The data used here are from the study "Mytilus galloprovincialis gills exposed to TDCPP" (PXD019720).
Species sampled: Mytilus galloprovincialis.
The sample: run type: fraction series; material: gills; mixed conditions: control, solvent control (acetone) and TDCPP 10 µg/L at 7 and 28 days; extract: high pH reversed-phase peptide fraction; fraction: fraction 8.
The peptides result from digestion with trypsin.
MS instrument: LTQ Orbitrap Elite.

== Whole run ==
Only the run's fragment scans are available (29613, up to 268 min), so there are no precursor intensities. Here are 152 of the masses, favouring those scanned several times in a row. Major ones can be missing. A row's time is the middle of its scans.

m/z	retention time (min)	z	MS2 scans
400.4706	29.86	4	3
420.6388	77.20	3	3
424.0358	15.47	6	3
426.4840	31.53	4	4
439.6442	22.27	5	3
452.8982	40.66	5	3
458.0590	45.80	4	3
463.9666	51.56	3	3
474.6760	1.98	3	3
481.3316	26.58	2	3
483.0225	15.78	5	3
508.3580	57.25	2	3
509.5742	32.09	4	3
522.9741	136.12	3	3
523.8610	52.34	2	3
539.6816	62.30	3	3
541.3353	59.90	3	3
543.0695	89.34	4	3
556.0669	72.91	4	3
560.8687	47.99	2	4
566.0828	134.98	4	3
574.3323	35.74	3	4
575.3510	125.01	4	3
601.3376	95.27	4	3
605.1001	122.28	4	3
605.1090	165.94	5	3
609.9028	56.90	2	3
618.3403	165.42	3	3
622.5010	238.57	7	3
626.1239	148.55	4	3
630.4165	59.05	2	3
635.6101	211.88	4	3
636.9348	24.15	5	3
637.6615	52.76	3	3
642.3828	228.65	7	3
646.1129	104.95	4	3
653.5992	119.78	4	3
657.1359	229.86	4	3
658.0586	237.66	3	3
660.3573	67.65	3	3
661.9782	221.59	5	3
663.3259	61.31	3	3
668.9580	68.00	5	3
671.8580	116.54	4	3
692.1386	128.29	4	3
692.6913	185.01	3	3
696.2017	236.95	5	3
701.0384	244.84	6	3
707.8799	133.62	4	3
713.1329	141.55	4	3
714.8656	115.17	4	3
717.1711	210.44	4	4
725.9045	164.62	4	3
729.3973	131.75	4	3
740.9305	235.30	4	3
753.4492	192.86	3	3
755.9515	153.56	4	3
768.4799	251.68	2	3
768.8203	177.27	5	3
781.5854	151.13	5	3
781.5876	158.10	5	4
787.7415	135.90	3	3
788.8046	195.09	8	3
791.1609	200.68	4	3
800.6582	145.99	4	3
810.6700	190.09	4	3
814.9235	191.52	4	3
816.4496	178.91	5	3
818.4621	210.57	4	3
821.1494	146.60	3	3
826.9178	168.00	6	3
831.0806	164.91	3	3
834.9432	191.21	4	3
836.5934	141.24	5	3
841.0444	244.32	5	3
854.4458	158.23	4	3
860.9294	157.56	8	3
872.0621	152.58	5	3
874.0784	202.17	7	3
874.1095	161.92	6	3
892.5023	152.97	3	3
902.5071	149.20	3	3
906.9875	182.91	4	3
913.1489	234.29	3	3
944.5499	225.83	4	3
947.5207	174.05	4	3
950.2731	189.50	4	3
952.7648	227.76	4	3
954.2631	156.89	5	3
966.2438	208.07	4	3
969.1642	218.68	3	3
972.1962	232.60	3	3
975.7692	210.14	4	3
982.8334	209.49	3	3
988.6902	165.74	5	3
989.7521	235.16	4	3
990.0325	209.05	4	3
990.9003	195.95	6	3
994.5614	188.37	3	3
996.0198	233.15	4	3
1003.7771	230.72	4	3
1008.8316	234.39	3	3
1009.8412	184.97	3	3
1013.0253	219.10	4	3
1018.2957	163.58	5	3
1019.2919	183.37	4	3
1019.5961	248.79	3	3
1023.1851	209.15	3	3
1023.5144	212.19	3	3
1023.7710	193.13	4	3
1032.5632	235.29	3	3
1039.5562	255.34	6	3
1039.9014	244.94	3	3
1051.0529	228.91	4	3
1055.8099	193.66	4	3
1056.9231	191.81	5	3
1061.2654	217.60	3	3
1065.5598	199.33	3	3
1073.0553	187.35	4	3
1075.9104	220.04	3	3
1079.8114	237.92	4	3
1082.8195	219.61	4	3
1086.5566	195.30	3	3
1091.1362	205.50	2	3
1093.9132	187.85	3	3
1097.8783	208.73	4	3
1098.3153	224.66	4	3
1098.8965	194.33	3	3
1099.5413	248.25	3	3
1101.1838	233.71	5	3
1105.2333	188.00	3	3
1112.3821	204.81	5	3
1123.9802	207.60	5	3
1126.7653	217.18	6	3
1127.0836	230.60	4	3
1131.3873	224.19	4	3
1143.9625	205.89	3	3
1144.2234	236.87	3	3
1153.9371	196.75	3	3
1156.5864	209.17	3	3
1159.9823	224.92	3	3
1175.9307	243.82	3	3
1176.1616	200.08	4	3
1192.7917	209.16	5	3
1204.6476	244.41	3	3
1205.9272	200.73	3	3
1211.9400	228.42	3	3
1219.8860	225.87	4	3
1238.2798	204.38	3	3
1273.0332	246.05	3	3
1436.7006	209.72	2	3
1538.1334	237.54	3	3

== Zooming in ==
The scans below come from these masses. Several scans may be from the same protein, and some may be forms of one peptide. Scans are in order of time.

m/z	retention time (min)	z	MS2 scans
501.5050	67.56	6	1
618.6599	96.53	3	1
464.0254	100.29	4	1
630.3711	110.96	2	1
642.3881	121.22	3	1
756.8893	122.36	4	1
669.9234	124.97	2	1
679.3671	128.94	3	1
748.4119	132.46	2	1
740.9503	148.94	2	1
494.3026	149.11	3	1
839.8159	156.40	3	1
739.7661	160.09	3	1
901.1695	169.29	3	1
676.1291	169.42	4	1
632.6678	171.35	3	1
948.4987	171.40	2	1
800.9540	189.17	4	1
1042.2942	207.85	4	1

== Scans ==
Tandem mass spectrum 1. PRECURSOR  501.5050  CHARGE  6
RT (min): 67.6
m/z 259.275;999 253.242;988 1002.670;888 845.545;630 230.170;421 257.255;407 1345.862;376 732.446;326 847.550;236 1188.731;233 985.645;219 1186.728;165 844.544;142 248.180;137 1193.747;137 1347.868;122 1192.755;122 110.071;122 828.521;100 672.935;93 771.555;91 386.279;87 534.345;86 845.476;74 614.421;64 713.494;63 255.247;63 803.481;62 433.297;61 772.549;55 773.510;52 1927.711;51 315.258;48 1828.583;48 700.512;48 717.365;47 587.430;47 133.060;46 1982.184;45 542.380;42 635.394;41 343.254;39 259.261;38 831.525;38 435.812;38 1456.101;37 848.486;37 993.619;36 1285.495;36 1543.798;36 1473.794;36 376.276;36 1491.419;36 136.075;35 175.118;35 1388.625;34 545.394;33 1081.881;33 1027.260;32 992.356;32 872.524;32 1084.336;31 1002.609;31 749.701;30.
Sequence: not identified

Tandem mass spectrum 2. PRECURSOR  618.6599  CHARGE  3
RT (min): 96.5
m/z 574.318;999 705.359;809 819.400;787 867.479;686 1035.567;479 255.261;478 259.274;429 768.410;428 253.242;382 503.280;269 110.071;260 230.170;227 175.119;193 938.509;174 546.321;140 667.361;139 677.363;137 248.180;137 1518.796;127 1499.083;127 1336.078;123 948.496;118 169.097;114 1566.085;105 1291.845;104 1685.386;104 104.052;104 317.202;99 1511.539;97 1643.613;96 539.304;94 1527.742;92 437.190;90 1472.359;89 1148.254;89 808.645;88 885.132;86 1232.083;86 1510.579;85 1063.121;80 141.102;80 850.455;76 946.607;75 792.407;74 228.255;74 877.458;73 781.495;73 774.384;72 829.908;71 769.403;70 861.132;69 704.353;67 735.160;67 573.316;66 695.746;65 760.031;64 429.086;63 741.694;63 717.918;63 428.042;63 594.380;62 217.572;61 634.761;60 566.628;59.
Sequence: (+229.16)-SWAMNPAVTQNHIR
Match confidence: 99%
From: 15-hydroxyprostaglandin dehydrogenase [NAD(+)] (MGAL_10B059740, A0A8B6EKZ9)
Annotated peaks:
mz,ion
104.052,Imm-M
110.071,Imm-H
141.102,int PA-CO
169.097,int PA
175.119,y1
230.170,cleaved tag
317.202,b1
503.280,b2
539.304,y4
546.321,a3
574.318,b3
667.361,y5
677.363,a4
705.359,b4
768.410,y6
819.400,b5
850.455,y7-NH3
867.479,y7
938.509,y8
1035.567,y9

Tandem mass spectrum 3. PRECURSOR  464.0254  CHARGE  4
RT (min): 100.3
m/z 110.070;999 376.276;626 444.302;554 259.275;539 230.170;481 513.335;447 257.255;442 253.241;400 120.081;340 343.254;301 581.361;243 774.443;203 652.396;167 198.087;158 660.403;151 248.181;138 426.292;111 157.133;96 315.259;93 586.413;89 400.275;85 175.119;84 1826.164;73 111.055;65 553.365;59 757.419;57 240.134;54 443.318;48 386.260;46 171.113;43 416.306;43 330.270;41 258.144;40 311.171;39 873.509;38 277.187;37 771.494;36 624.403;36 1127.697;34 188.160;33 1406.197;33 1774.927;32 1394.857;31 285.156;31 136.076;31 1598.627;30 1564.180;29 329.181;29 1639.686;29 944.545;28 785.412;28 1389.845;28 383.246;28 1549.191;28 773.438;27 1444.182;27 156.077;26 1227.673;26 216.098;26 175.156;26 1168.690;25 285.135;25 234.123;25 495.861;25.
Sequence: (+229.16)-LTHAIGSAVNFHK(+229.16)
Match confidence: 99%
From: Link domain-containing protein (MGAL_10B058414, A0A8B6BRW7)
Annotated peaks:
mz,ion
110.070,Imm-H
120.081,Imm-F
171.113,int IG
198.087,int GSA-H2O
216.098,int GSA
230.170,cleaved tag
240.134,int IGS-H2O
258.144,int IGS
285.135,int FH
285.156,int AVN
315.259,a1
329.181,int AIGS
343.254,b1
376.276,y1
383.246,b5++
416.306,a2
426.292,b2-H2O
444.302,b2
513.335,y2
553.365,a3
581.361,b3
624.403,a4
652.396,b4
660.403,y3
757.419,y4-NH3
774.443,y4
873.509,y5
944.545,y6

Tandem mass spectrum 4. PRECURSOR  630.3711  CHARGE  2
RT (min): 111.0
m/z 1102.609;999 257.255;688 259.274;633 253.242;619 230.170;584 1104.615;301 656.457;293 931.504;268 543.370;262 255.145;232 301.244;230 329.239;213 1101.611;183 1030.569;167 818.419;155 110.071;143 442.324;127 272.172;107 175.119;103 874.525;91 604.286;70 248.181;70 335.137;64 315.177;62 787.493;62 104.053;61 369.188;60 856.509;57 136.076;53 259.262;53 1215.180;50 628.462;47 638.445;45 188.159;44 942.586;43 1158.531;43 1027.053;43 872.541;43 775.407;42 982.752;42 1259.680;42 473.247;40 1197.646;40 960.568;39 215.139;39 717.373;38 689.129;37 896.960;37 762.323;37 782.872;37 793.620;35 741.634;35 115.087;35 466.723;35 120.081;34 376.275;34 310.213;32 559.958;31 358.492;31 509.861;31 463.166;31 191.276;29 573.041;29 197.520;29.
Sequence: (+229.16)-VITIMSNPR
Match confidence: 99%
From: Small ribosomal subunit protein uS13 (MGAL_10B015393, A0A8B6G0N3)
Annotated peaks:
mz,ion
104.053,Imm-M
175.119,y1
230.170,cleaved tag
255.145,y2-NH3
272.172,y2
301.244,a1
329.239,b1
369.188,y3-NH3
442.324,b2
473.247,y4
543.370,b3
604.286,y5
628.462,a4
638.445,b4-H2O
656.457,b4
717.373,y6
787.493,b5
818.419,y7
856.509,b6-H2O
874.525,b6
931.504,y8

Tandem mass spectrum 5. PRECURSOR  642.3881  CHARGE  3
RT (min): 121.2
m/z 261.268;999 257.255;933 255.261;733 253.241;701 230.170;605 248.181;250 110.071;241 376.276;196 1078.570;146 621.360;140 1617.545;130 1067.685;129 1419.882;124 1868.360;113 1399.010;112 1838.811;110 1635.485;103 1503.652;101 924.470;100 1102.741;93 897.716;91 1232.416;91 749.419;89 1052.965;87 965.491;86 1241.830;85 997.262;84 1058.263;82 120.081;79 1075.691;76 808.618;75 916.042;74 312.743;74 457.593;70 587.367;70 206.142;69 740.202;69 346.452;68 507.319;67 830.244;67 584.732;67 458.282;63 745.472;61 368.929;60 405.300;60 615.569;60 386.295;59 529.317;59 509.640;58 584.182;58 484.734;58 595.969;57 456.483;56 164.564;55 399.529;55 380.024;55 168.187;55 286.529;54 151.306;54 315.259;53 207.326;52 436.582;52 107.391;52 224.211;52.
Sequence: (+229.16)-K(+229.16)FILDTQNMK(+229.16)
Match confidence: 90%
From: Phosphoinositide phospholipase C (MGAL_10B037915, A0A8B6FRC2)
Annotated peaks:
mz,ion
120.081,Imm-F
230.170,cleaved tag
376.276,y1
507.319,y2
621.360,y3
749.419,y4
965.491,y6
1075.691,b5
1078.570,y7

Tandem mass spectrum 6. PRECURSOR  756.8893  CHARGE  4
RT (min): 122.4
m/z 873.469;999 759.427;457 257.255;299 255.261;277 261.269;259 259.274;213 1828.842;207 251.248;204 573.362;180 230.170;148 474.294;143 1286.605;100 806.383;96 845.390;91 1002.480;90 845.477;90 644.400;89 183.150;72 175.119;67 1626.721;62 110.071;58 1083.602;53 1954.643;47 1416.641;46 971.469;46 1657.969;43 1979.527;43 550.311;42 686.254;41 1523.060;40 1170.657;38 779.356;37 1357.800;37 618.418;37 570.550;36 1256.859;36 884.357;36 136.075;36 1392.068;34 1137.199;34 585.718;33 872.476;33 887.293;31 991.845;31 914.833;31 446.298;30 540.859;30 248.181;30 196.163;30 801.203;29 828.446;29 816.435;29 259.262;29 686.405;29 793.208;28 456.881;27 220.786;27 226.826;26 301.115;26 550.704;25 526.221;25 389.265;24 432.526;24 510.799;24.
Sequence: (+229.16)-MIVADNPIIPNNAEFHGRPMTSSGAR
Match confidence: 90%
From: dihydropyrimidinase (MGAL_10B083983, A0A8B6H9E3)
Annotated peaks:
mz,ion
110.071,Imm-H
175.119,y1
230.170,cleaved tag
301.115,int ADN
446.298,a2
474.294,b2
526.221,int PNNAE
573.362,b3
644.400,b4
759.427,b5
806.383,y8
845.477,a6
873.469,b6
971.469,y18++
1002.480,y10-NH3
1083.602,b8
1286.605,y12-NH3
1828.842,y17

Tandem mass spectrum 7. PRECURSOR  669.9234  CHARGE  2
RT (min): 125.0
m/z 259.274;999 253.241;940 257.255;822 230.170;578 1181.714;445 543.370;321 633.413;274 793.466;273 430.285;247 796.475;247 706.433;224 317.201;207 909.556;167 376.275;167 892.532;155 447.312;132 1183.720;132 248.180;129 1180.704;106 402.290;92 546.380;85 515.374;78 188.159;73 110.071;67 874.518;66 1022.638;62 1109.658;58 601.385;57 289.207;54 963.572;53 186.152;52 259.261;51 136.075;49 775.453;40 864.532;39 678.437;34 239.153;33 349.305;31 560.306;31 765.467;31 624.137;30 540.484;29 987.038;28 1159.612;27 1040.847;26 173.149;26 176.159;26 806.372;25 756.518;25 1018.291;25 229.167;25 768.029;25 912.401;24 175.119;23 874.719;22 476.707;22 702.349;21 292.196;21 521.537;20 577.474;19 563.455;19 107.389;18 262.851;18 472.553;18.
Sequence: (+229.16)-SLLTTFAK(+229.16)
Match confidence: 95%
From: Homeobox domain-containing protein (MGAL_10B015855, A0A8B6EE98)
Annotated peaks:
mz,ion
230.170,cleaved tag
289.207,a1
317.201,b1
376.275,y1
402.290,a2
430.285,b2
447.312,y2
515.374,a3
543.370,b3
796.475,y5
864.532,a6
874.518,b6-H2O
892.532,b6
909.556,y6
963.572,b7
1022.638,y7

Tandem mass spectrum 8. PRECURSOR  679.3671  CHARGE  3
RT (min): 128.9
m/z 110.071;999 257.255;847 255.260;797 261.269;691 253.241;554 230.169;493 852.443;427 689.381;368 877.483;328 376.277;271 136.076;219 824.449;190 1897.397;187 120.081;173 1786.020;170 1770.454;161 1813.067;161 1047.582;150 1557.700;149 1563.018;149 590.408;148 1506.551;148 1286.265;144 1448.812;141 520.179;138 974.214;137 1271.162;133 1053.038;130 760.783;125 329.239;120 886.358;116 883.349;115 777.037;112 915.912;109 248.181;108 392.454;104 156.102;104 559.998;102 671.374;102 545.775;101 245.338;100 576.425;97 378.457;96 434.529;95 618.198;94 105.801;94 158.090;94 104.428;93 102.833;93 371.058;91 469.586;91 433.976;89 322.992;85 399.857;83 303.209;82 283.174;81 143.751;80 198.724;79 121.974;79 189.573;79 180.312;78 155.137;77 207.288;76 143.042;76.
Sequence: (+229.16)-VWSSYHGLGDDTLK(+229.16)
Match confidence: 99%
From: Uncharacterized protein (MGAL_10B057584, A0A8B6E2Y5)
Annotated peaks:
mz,ion
110.071,Imm-H
136.076,Imm-Y
230.169,cleaved tag
329.239,b1
376.277,y1
590.408,y3
671.374,b4-H2O
689.381,b4
824.449,a5
852.443,b5
877.483,y6
1047.582,y8

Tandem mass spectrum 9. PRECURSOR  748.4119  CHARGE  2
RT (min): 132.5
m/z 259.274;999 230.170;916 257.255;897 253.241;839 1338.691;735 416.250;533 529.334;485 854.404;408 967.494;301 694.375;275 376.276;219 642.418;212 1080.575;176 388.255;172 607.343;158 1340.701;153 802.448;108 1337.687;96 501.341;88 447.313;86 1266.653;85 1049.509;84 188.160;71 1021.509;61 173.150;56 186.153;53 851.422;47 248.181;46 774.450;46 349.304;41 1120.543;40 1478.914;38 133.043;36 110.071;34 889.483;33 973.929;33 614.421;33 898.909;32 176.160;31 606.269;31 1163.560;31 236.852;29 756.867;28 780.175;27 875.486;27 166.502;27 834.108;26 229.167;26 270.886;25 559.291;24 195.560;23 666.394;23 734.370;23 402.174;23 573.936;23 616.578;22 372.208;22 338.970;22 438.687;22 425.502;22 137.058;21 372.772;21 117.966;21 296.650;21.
Sequence: (+229.16)-WLIC(+57.02)SC(+57.02)AK(+229.16)
Match confidence: 99%
From: Link domain-containing protein (MGAL_10B058414, A0A8B6BRW7)
Annotated peaks:
mz,ion
133.043,Imm-C(cam)
230.170,cleaved tag
376.276,y1
388.255,a1
416.250,b1
447.313,y2
501.341,a2
529.334,b2
607.343,y3
614.421,a3
642.418,b3
694.375,y4
774.450,a4
802.448,b4
854.404,y5
889.483,b5
967.494,y6
1021.509,a6
1049.509,b6
1080.575,y7
1120.543,b7

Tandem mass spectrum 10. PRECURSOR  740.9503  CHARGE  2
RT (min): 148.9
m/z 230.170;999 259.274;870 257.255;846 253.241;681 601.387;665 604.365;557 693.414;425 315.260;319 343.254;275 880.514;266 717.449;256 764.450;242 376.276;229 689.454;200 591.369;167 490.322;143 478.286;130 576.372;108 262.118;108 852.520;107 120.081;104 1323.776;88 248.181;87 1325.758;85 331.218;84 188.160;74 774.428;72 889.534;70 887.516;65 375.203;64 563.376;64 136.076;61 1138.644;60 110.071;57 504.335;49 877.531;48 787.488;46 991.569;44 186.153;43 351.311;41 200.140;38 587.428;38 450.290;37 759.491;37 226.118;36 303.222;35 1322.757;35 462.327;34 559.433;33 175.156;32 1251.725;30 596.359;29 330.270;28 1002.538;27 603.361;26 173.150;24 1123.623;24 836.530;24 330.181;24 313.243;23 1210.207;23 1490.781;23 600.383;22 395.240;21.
Sequence: (+229.16)-IFNIYPQK(+229.16)
Match confidence: 99%
From: dihydropyrimidinase (MGAL_10B083983, A0A8B6H9E3)
Annotated peaks:
mz,ion
120.081,Imm-F
136.076,Imm-Y
230.170,cleaved tag
315.260,a1
343.254,b1
375.203,int FNI
376.276,y1
462.327,a2
490.322,b2
504.335,y2
576.372,a3
601.387,y3
604.365,b3
689.454,a4
717.449,b4
764.450,y4
852.520,a5
877.531,y5
880.514,b5
991.569,y6
1138.644,y7

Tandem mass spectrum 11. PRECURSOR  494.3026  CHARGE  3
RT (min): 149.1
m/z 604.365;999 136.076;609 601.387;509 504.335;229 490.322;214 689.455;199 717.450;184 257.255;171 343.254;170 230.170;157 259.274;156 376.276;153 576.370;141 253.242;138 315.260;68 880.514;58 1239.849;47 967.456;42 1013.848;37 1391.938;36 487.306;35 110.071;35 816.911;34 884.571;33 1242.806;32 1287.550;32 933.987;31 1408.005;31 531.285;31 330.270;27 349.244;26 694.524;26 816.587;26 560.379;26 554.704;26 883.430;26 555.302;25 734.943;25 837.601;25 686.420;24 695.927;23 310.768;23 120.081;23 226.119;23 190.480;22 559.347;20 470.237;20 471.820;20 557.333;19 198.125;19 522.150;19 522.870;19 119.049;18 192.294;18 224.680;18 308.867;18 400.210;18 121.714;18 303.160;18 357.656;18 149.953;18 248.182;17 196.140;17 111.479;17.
Same neutral mass as scan 10, at another charge and at about the same time. The peaks in common include scan 10's b1, b2, b3, b4, b5, y1, y2 and y3.
Sequence: (+229.16)-IFNIYPQK(+229.16)
Match confidence: 99%
From: dihydropyrimidinase (MGAL_10B083983, A0A8B6H9E3)
Annotated peaks:
mz,ion
120.081,Imm-F
136.076,Imm-Y
198.125,int PQ-CO
226.119,int PQ
230.170,cleaved tag
315.260,a1
343.254,b1
376.276,y1
487.306,y2-NH3
490.322,b2
504.335,y2
576.370,a3
601.387,y3
604.365,b3
689.455,a4
717.450,b4
880.514,b5

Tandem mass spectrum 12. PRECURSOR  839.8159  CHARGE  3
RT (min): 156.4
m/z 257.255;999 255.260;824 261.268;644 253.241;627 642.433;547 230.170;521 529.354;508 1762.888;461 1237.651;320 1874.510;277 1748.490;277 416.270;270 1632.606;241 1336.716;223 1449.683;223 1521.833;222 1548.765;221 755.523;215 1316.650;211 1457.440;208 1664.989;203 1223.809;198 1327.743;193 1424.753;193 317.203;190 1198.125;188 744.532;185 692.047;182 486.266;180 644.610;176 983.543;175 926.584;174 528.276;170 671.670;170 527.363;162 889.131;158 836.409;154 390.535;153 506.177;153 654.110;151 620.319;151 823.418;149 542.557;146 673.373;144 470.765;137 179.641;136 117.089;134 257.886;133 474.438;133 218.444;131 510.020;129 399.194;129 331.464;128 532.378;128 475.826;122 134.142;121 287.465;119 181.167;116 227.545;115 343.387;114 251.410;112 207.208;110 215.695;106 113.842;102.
Sequence: (+229.16)-SVLIIGGGPASVMC(+57.02)AETLRK(+229.16)
Match confidence: 90%
From: Rieske domain-containing protein (MGAL_10B086507, A0A8B6CDT6)
Annotated peaks:
mz,ion
230.170,cleaved tag
317.203,b1
416.270,b2
529.354,b3
532.378,y2
642.433,b4
755.523,b5
926.584,b8
1237.651,y8
1336.716,y9
1762.888,y15

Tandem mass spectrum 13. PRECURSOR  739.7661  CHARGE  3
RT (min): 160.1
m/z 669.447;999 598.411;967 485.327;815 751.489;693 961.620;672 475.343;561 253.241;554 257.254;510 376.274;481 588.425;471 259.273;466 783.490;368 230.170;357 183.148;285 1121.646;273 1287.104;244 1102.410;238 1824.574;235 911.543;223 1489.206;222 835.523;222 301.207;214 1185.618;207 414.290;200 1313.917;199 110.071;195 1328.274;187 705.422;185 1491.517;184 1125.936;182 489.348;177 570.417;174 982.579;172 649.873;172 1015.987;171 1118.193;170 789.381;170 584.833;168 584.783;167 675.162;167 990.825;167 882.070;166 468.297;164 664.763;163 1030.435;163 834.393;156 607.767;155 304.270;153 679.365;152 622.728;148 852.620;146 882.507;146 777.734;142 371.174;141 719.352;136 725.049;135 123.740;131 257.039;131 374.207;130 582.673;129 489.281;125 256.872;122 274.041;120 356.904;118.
Sequence: (+229.16)-AIAIANQANC(+57.02)PLYIVK(+229.16)
Match confidence: 99%
From: a variant or close relative of dihydropyrimidinase (MGAL_10B083983, A0A8B6H9E3)
Annotated peaks:
mz,ion
230.170,cleaved tag
301.207,b1
371.174,int C(+57.02)PL
374.207,int PLY
376.274,y1
414.290,b2
475.343,y2
485.327,b3
570.417,y3-H2O
588.425,y3
598.411,b4
669.447,b5
751.489,y4
783.490,b6
911.543,b7
961.620,y6
982.579,b8
1121.646,y7

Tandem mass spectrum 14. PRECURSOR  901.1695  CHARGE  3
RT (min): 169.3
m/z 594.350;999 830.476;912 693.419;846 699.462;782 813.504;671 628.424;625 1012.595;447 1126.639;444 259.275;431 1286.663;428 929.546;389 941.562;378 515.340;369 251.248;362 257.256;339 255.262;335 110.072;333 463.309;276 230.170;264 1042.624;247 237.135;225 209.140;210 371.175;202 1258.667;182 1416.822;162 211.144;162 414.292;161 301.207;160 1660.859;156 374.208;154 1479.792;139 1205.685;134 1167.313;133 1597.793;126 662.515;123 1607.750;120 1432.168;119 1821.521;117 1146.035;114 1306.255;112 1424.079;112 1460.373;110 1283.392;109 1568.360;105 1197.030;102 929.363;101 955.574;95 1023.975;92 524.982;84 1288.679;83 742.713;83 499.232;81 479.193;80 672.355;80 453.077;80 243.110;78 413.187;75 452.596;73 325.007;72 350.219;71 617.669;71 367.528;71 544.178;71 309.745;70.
Sequence: (+229.16)-AITLANQANC(+57.02)PLYIVHVMSK(+229.16)
Match confidence: 99%
From: dihydropyrimidinase (MGAL_10B083983, A0A8B6H9E3)
Annotated peaks:
mz,ion
110.072,Imm-H
209.140,int VH-CO
211.144,int PL
230.170,cleaved tag
237.135,int VH
243.110,int NQ
301.207,b1
350.219,int IVH
371.175,int C(+57.02)PL
374.208,int PLY
414.292,b2
463.309,y2
515.340,b3
594.350,y3
628.424,b4
693.419,y4
699.462,b5
813.504,b6
830.476,y5
929.546,y6
941.562,b7
1012.595,b8
1042.624,y7
1126.639,b9
1205.685,y8
1286.663,b10
1479.792,b12-NH3

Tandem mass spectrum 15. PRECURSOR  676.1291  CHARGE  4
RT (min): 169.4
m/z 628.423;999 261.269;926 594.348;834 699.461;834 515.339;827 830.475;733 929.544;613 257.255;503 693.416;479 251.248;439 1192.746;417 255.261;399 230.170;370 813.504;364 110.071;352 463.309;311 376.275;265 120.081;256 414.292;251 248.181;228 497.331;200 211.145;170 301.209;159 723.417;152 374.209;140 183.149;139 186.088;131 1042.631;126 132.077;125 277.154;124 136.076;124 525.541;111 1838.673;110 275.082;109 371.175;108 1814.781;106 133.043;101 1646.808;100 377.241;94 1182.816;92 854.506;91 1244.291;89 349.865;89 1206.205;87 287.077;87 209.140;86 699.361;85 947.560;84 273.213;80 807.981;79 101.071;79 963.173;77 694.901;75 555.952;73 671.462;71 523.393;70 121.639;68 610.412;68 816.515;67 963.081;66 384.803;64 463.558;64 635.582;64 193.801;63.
The same neutral mass as scan 14, in a different charge state and at about the same time. Recurring here: scan 14's b5, b6, y2, y3, y4, y5, y6 and y7.
Sequence: (+229.16)-AITLANQANC(+57.02)PLYIVHVMSK(+229.16)
Match confidence: 99%
From: dihydropyrimidinase (MGAL_10B083983, A0A8B6H9E3)
Annotated peaks:
mz,ion
101.071,Imm-Q
110.071,Imm-H
133.043,Imm-C(cam)
136.076,Imm-Y
183.149,int PL-CO
186.088,int AN
211.145,int PL
230.170,cleaved tag
273.213,a1
275.082,int NC(+57.02)
277.154,int LY
301.209,b1
371.175,int C(+57.02)PL
374.209,int PLY
376.275,y1
414.292,b2
463.309,y2
497.331,b3-H2O
515.339,b3
594.348,y3
610.412,b4-H2O
628.423,b4
671.462,a5
693.416,y4
699.461,b5
723.417,int PLYIVH
813.504,b6
830.475,y5
929.544,y6
1042.631,y7

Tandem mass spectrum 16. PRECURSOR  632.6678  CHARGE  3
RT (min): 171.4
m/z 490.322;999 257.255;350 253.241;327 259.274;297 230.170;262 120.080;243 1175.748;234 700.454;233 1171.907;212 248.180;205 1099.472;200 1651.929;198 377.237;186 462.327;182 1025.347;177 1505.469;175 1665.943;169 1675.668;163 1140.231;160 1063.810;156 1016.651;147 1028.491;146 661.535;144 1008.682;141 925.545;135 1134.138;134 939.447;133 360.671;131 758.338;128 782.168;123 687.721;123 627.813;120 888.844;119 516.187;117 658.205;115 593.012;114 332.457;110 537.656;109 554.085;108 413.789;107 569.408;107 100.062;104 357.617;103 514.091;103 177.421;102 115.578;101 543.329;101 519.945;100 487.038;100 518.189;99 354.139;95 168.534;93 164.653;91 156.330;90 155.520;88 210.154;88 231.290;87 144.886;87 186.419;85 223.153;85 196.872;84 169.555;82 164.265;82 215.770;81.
Sequence: (+229.16)-FIPLPC(+57.02)NSETVFSR
Match confidence: 90%
From: dihydropyrimidinase (MGAL_10B083983, A0A8B6H9E3)
Annotated peaks:
mz,ion
120.080,Imm-F
230.170,cleaved tag
377.237,b1
462.327,a2
490.322,b2
700.454,b4
939.447,y8
1099.472,y9

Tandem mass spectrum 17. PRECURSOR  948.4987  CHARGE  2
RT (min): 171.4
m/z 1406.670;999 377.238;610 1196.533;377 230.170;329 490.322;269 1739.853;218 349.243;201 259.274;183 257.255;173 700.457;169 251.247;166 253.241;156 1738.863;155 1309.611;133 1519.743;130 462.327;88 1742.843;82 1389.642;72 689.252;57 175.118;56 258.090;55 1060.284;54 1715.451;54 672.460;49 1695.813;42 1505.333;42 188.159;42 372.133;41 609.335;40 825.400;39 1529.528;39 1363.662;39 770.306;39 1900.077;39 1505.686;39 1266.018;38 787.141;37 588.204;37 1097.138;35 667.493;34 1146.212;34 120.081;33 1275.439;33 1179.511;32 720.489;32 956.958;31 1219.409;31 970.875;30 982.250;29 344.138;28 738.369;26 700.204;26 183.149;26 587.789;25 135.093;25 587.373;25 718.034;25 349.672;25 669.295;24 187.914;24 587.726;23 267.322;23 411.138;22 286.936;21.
Same neutral mass as scan 16, in a different charge state and at about the same time. Recurring here: that scan's b1, b2 and b4.
Sequence: (+229.16)-FIPLPC(+57.02)NSETVFSR
Match confidence: 99%
From: dihydropyrimidinase (MGAL_10B083983, A0A8B6H9E3)
Annotated peaks:
mz,ion
120.081,Imm-F
175.118,y1
230.170,cleaved tag
258.090,int PC(+57.02)
349.243,a1
372.133,int PC(+57.02)N
377.238,b1
462.327,a2
490.322,b2
587.373,b3
588.204,int PC(+57.02)NSE
609.335,y5
669.295,int PLPC(+57.02)NS
672.460,a4
689.252,int PC(+57.02)NSET
700.457,b4
738.369,y6
825.400,y7
1179.511,y10-NH3
1196.533,y10
1309.611,y11
1389.642,y12-NH3
1406.670,y12
1519.743,y13

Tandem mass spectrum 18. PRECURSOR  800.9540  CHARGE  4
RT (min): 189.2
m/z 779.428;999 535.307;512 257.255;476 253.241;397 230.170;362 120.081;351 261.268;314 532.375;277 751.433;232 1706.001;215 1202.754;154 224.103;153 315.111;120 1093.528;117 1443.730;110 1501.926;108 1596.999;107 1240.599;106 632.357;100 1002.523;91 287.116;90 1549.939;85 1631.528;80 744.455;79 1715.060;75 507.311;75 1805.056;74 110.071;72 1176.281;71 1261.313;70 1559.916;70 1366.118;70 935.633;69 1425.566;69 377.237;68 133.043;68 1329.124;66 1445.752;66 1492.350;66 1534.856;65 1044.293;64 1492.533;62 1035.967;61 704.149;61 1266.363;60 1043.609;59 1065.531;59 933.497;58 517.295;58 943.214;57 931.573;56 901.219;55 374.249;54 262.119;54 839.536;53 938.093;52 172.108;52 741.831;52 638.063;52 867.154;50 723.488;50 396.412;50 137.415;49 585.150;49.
Sequence: (+229.16)-FSAPFPGC(+57.02)FVFNVSLVTK(+229.16)PDK(+229.16)R
Match confidence: 99%
From: C1q domain-containing protein (MGAL_10B058542, A0A8B6DVP0)
Annotated peaks:
mz,ion
120.081,Imm-F
133.043,Imm-C(cam)
230.170,cleaved tag
315.111,int PGC(+57.02)
377.237,b1
507.311,a3
517.295,b3-H2O
532.375,y2
535.307,b3
632.357,b4
744.455,y4
751.433,a5
779.428,b5
931.573,y12++
933.497,b7
1065.531,a8
1093.528,b8
1202.754,y6
1240.599,b9
1501.926,y9
1715.060,y11

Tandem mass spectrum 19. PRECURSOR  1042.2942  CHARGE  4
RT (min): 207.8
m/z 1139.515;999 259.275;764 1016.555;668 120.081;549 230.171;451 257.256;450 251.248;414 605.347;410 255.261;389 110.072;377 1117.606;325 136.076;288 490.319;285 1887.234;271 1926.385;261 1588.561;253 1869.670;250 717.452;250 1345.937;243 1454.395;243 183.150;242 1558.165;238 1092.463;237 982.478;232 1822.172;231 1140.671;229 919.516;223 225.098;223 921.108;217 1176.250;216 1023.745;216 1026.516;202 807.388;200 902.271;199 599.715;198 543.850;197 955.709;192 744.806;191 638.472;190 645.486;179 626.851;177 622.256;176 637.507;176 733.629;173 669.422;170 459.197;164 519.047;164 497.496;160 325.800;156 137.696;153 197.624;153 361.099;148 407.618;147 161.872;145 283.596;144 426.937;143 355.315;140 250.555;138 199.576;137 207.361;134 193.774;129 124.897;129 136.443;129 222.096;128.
Sequence: SHSFYLAGFEIYMPIVSEDARPVLVQVTPTNVDNK(+229.16)
Match confidence: 90%
From: Link domain-containing protein (MGAL_10B058414, A0A8B6BRW7)
Annotated peaks:
mz,ion
110.072,Imm-H
120.081,Imm-F
136.076,Imm-Y
225.098,b2
230.171,cleaved tag
459.197,b4
490.319,y2
605.347,y3
622.256,b5
919.516,y6
1016.555,y7
1117.606,y8
1139.515,b10

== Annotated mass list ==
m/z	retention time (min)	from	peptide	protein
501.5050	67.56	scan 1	unassigned	-
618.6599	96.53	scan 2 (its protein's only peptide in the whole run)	(+229.16)-SWAMNPAVTQNHIR	15-hydroxyprostaglandin dehydrogenase [NAD(+)] (A0A8B6EKZ9) (rests on one peptide)
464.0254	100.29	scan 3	(+229.16)-LTHAIGSAVNFHK(+229.16)	Link domain-containing protein (A0A8B6BRW7)
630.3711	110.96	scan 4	(+229.16)-VITIMSNPR	Small ribosomal subunit protein uS13 (A0A8B6G0N3)
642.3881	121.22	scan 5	(+229.16)-K(+229.16)FILDTQNMK(+229.16)	Phosphoinositide phospholipase C (A0A8B6FRC2)
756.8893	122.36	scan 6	(+229.16)-MIVADNPIIPNNAEFHGRPMTSSGAR	dihydropyrimidinase (A0A8B6H9E3)
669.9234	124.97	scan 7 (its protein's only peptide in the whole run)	(+229.16)-SLLTTFAK(+229.16)	Homeobox domain-containing protein (A0A8B6EE98) (rests on one peptide)
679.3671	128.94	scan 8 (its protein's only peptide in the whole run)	(+229.16)-VWSSYHGLGDDTLK(+229.16)	Uncharacterized protein (A0A8B6E2Y5) (rests on one peptide)
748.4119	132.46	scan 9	(+229.16)-WLIC(+57.02)SC(+57.02)AK(+229.16)	Link domain-containing protein (A0A8B6BRW7)
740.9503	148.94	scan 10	(+229.16)-IFNIYPQK(+229.16)	dihydropyrimidinase (A0A8B6H9E3)
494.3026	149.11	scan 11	(+229.16)-IFNIYPQK(+229.16)	dihydropyrimidinase (A0A8B6H9E3)
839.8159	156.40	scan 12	(+229.16)-SVLIIGGGPASVMC(+57.02)AETLRK(+229.16)	Rieske domain-containing protein (A0A8B6CDT6)
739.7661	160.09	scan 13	(+229.16)-AIAIANQANC(+57.02)PLYIVK(+229.16)	a variant or close relative of dihydropyrimidinase (A0A8B6H9E3)
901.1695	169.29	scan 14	(+229.16)-AITLANQANC(+57.02)PLYIVHVMSK(+229.16)	dihydropyrimidinase (A0A8B6H9E3)
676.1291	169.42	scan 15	(+229.16)-AITLANQANC(+57.02)PLYIVHVMSK(+229.16)	dihydropyrimidinase (A0A8B6H9E3)
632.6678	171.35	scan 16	(+229.16)-FIPLPC(+57.02)NSETVFSR	dihydropyrimidinase (A0A8B6H9E3)
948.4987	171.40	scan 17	(+229.16)-FIPLPC(+57.02)NSETVFSR	dihydropyrimidinase (A0A8B6H9E3)
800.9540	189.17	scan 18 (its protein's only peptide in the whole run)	(+229.16)-FSAPFPGC(+57.02)FVFNVSLVTK(+229.16)PDK(+229.16)R	C1q domain-containing protein (A0A8B6DVP0) (rests on one peptide)
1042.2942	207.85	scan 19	SHSFYLAGFEIYMPIVSEDARPVLVQVTPTNVDNK(+229.16)	Link domain-containing protein (A0A8B6BRW7)

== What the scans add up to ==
- Scans 3, 9 and 19: 3 peptides of Link domain-containing protein (MGAL_10B058414, A0A8B6BRW7). These scans cover residues 322-329, 504-516 and 790-824 of its 1078 residues.
- Scans 6, 10, 11, 13, 14, 15, 16 and 17: 5 peptides of dihydropyrimidinase (MGAL_10B083983, A0A8B6H9E3) or of its close relatives.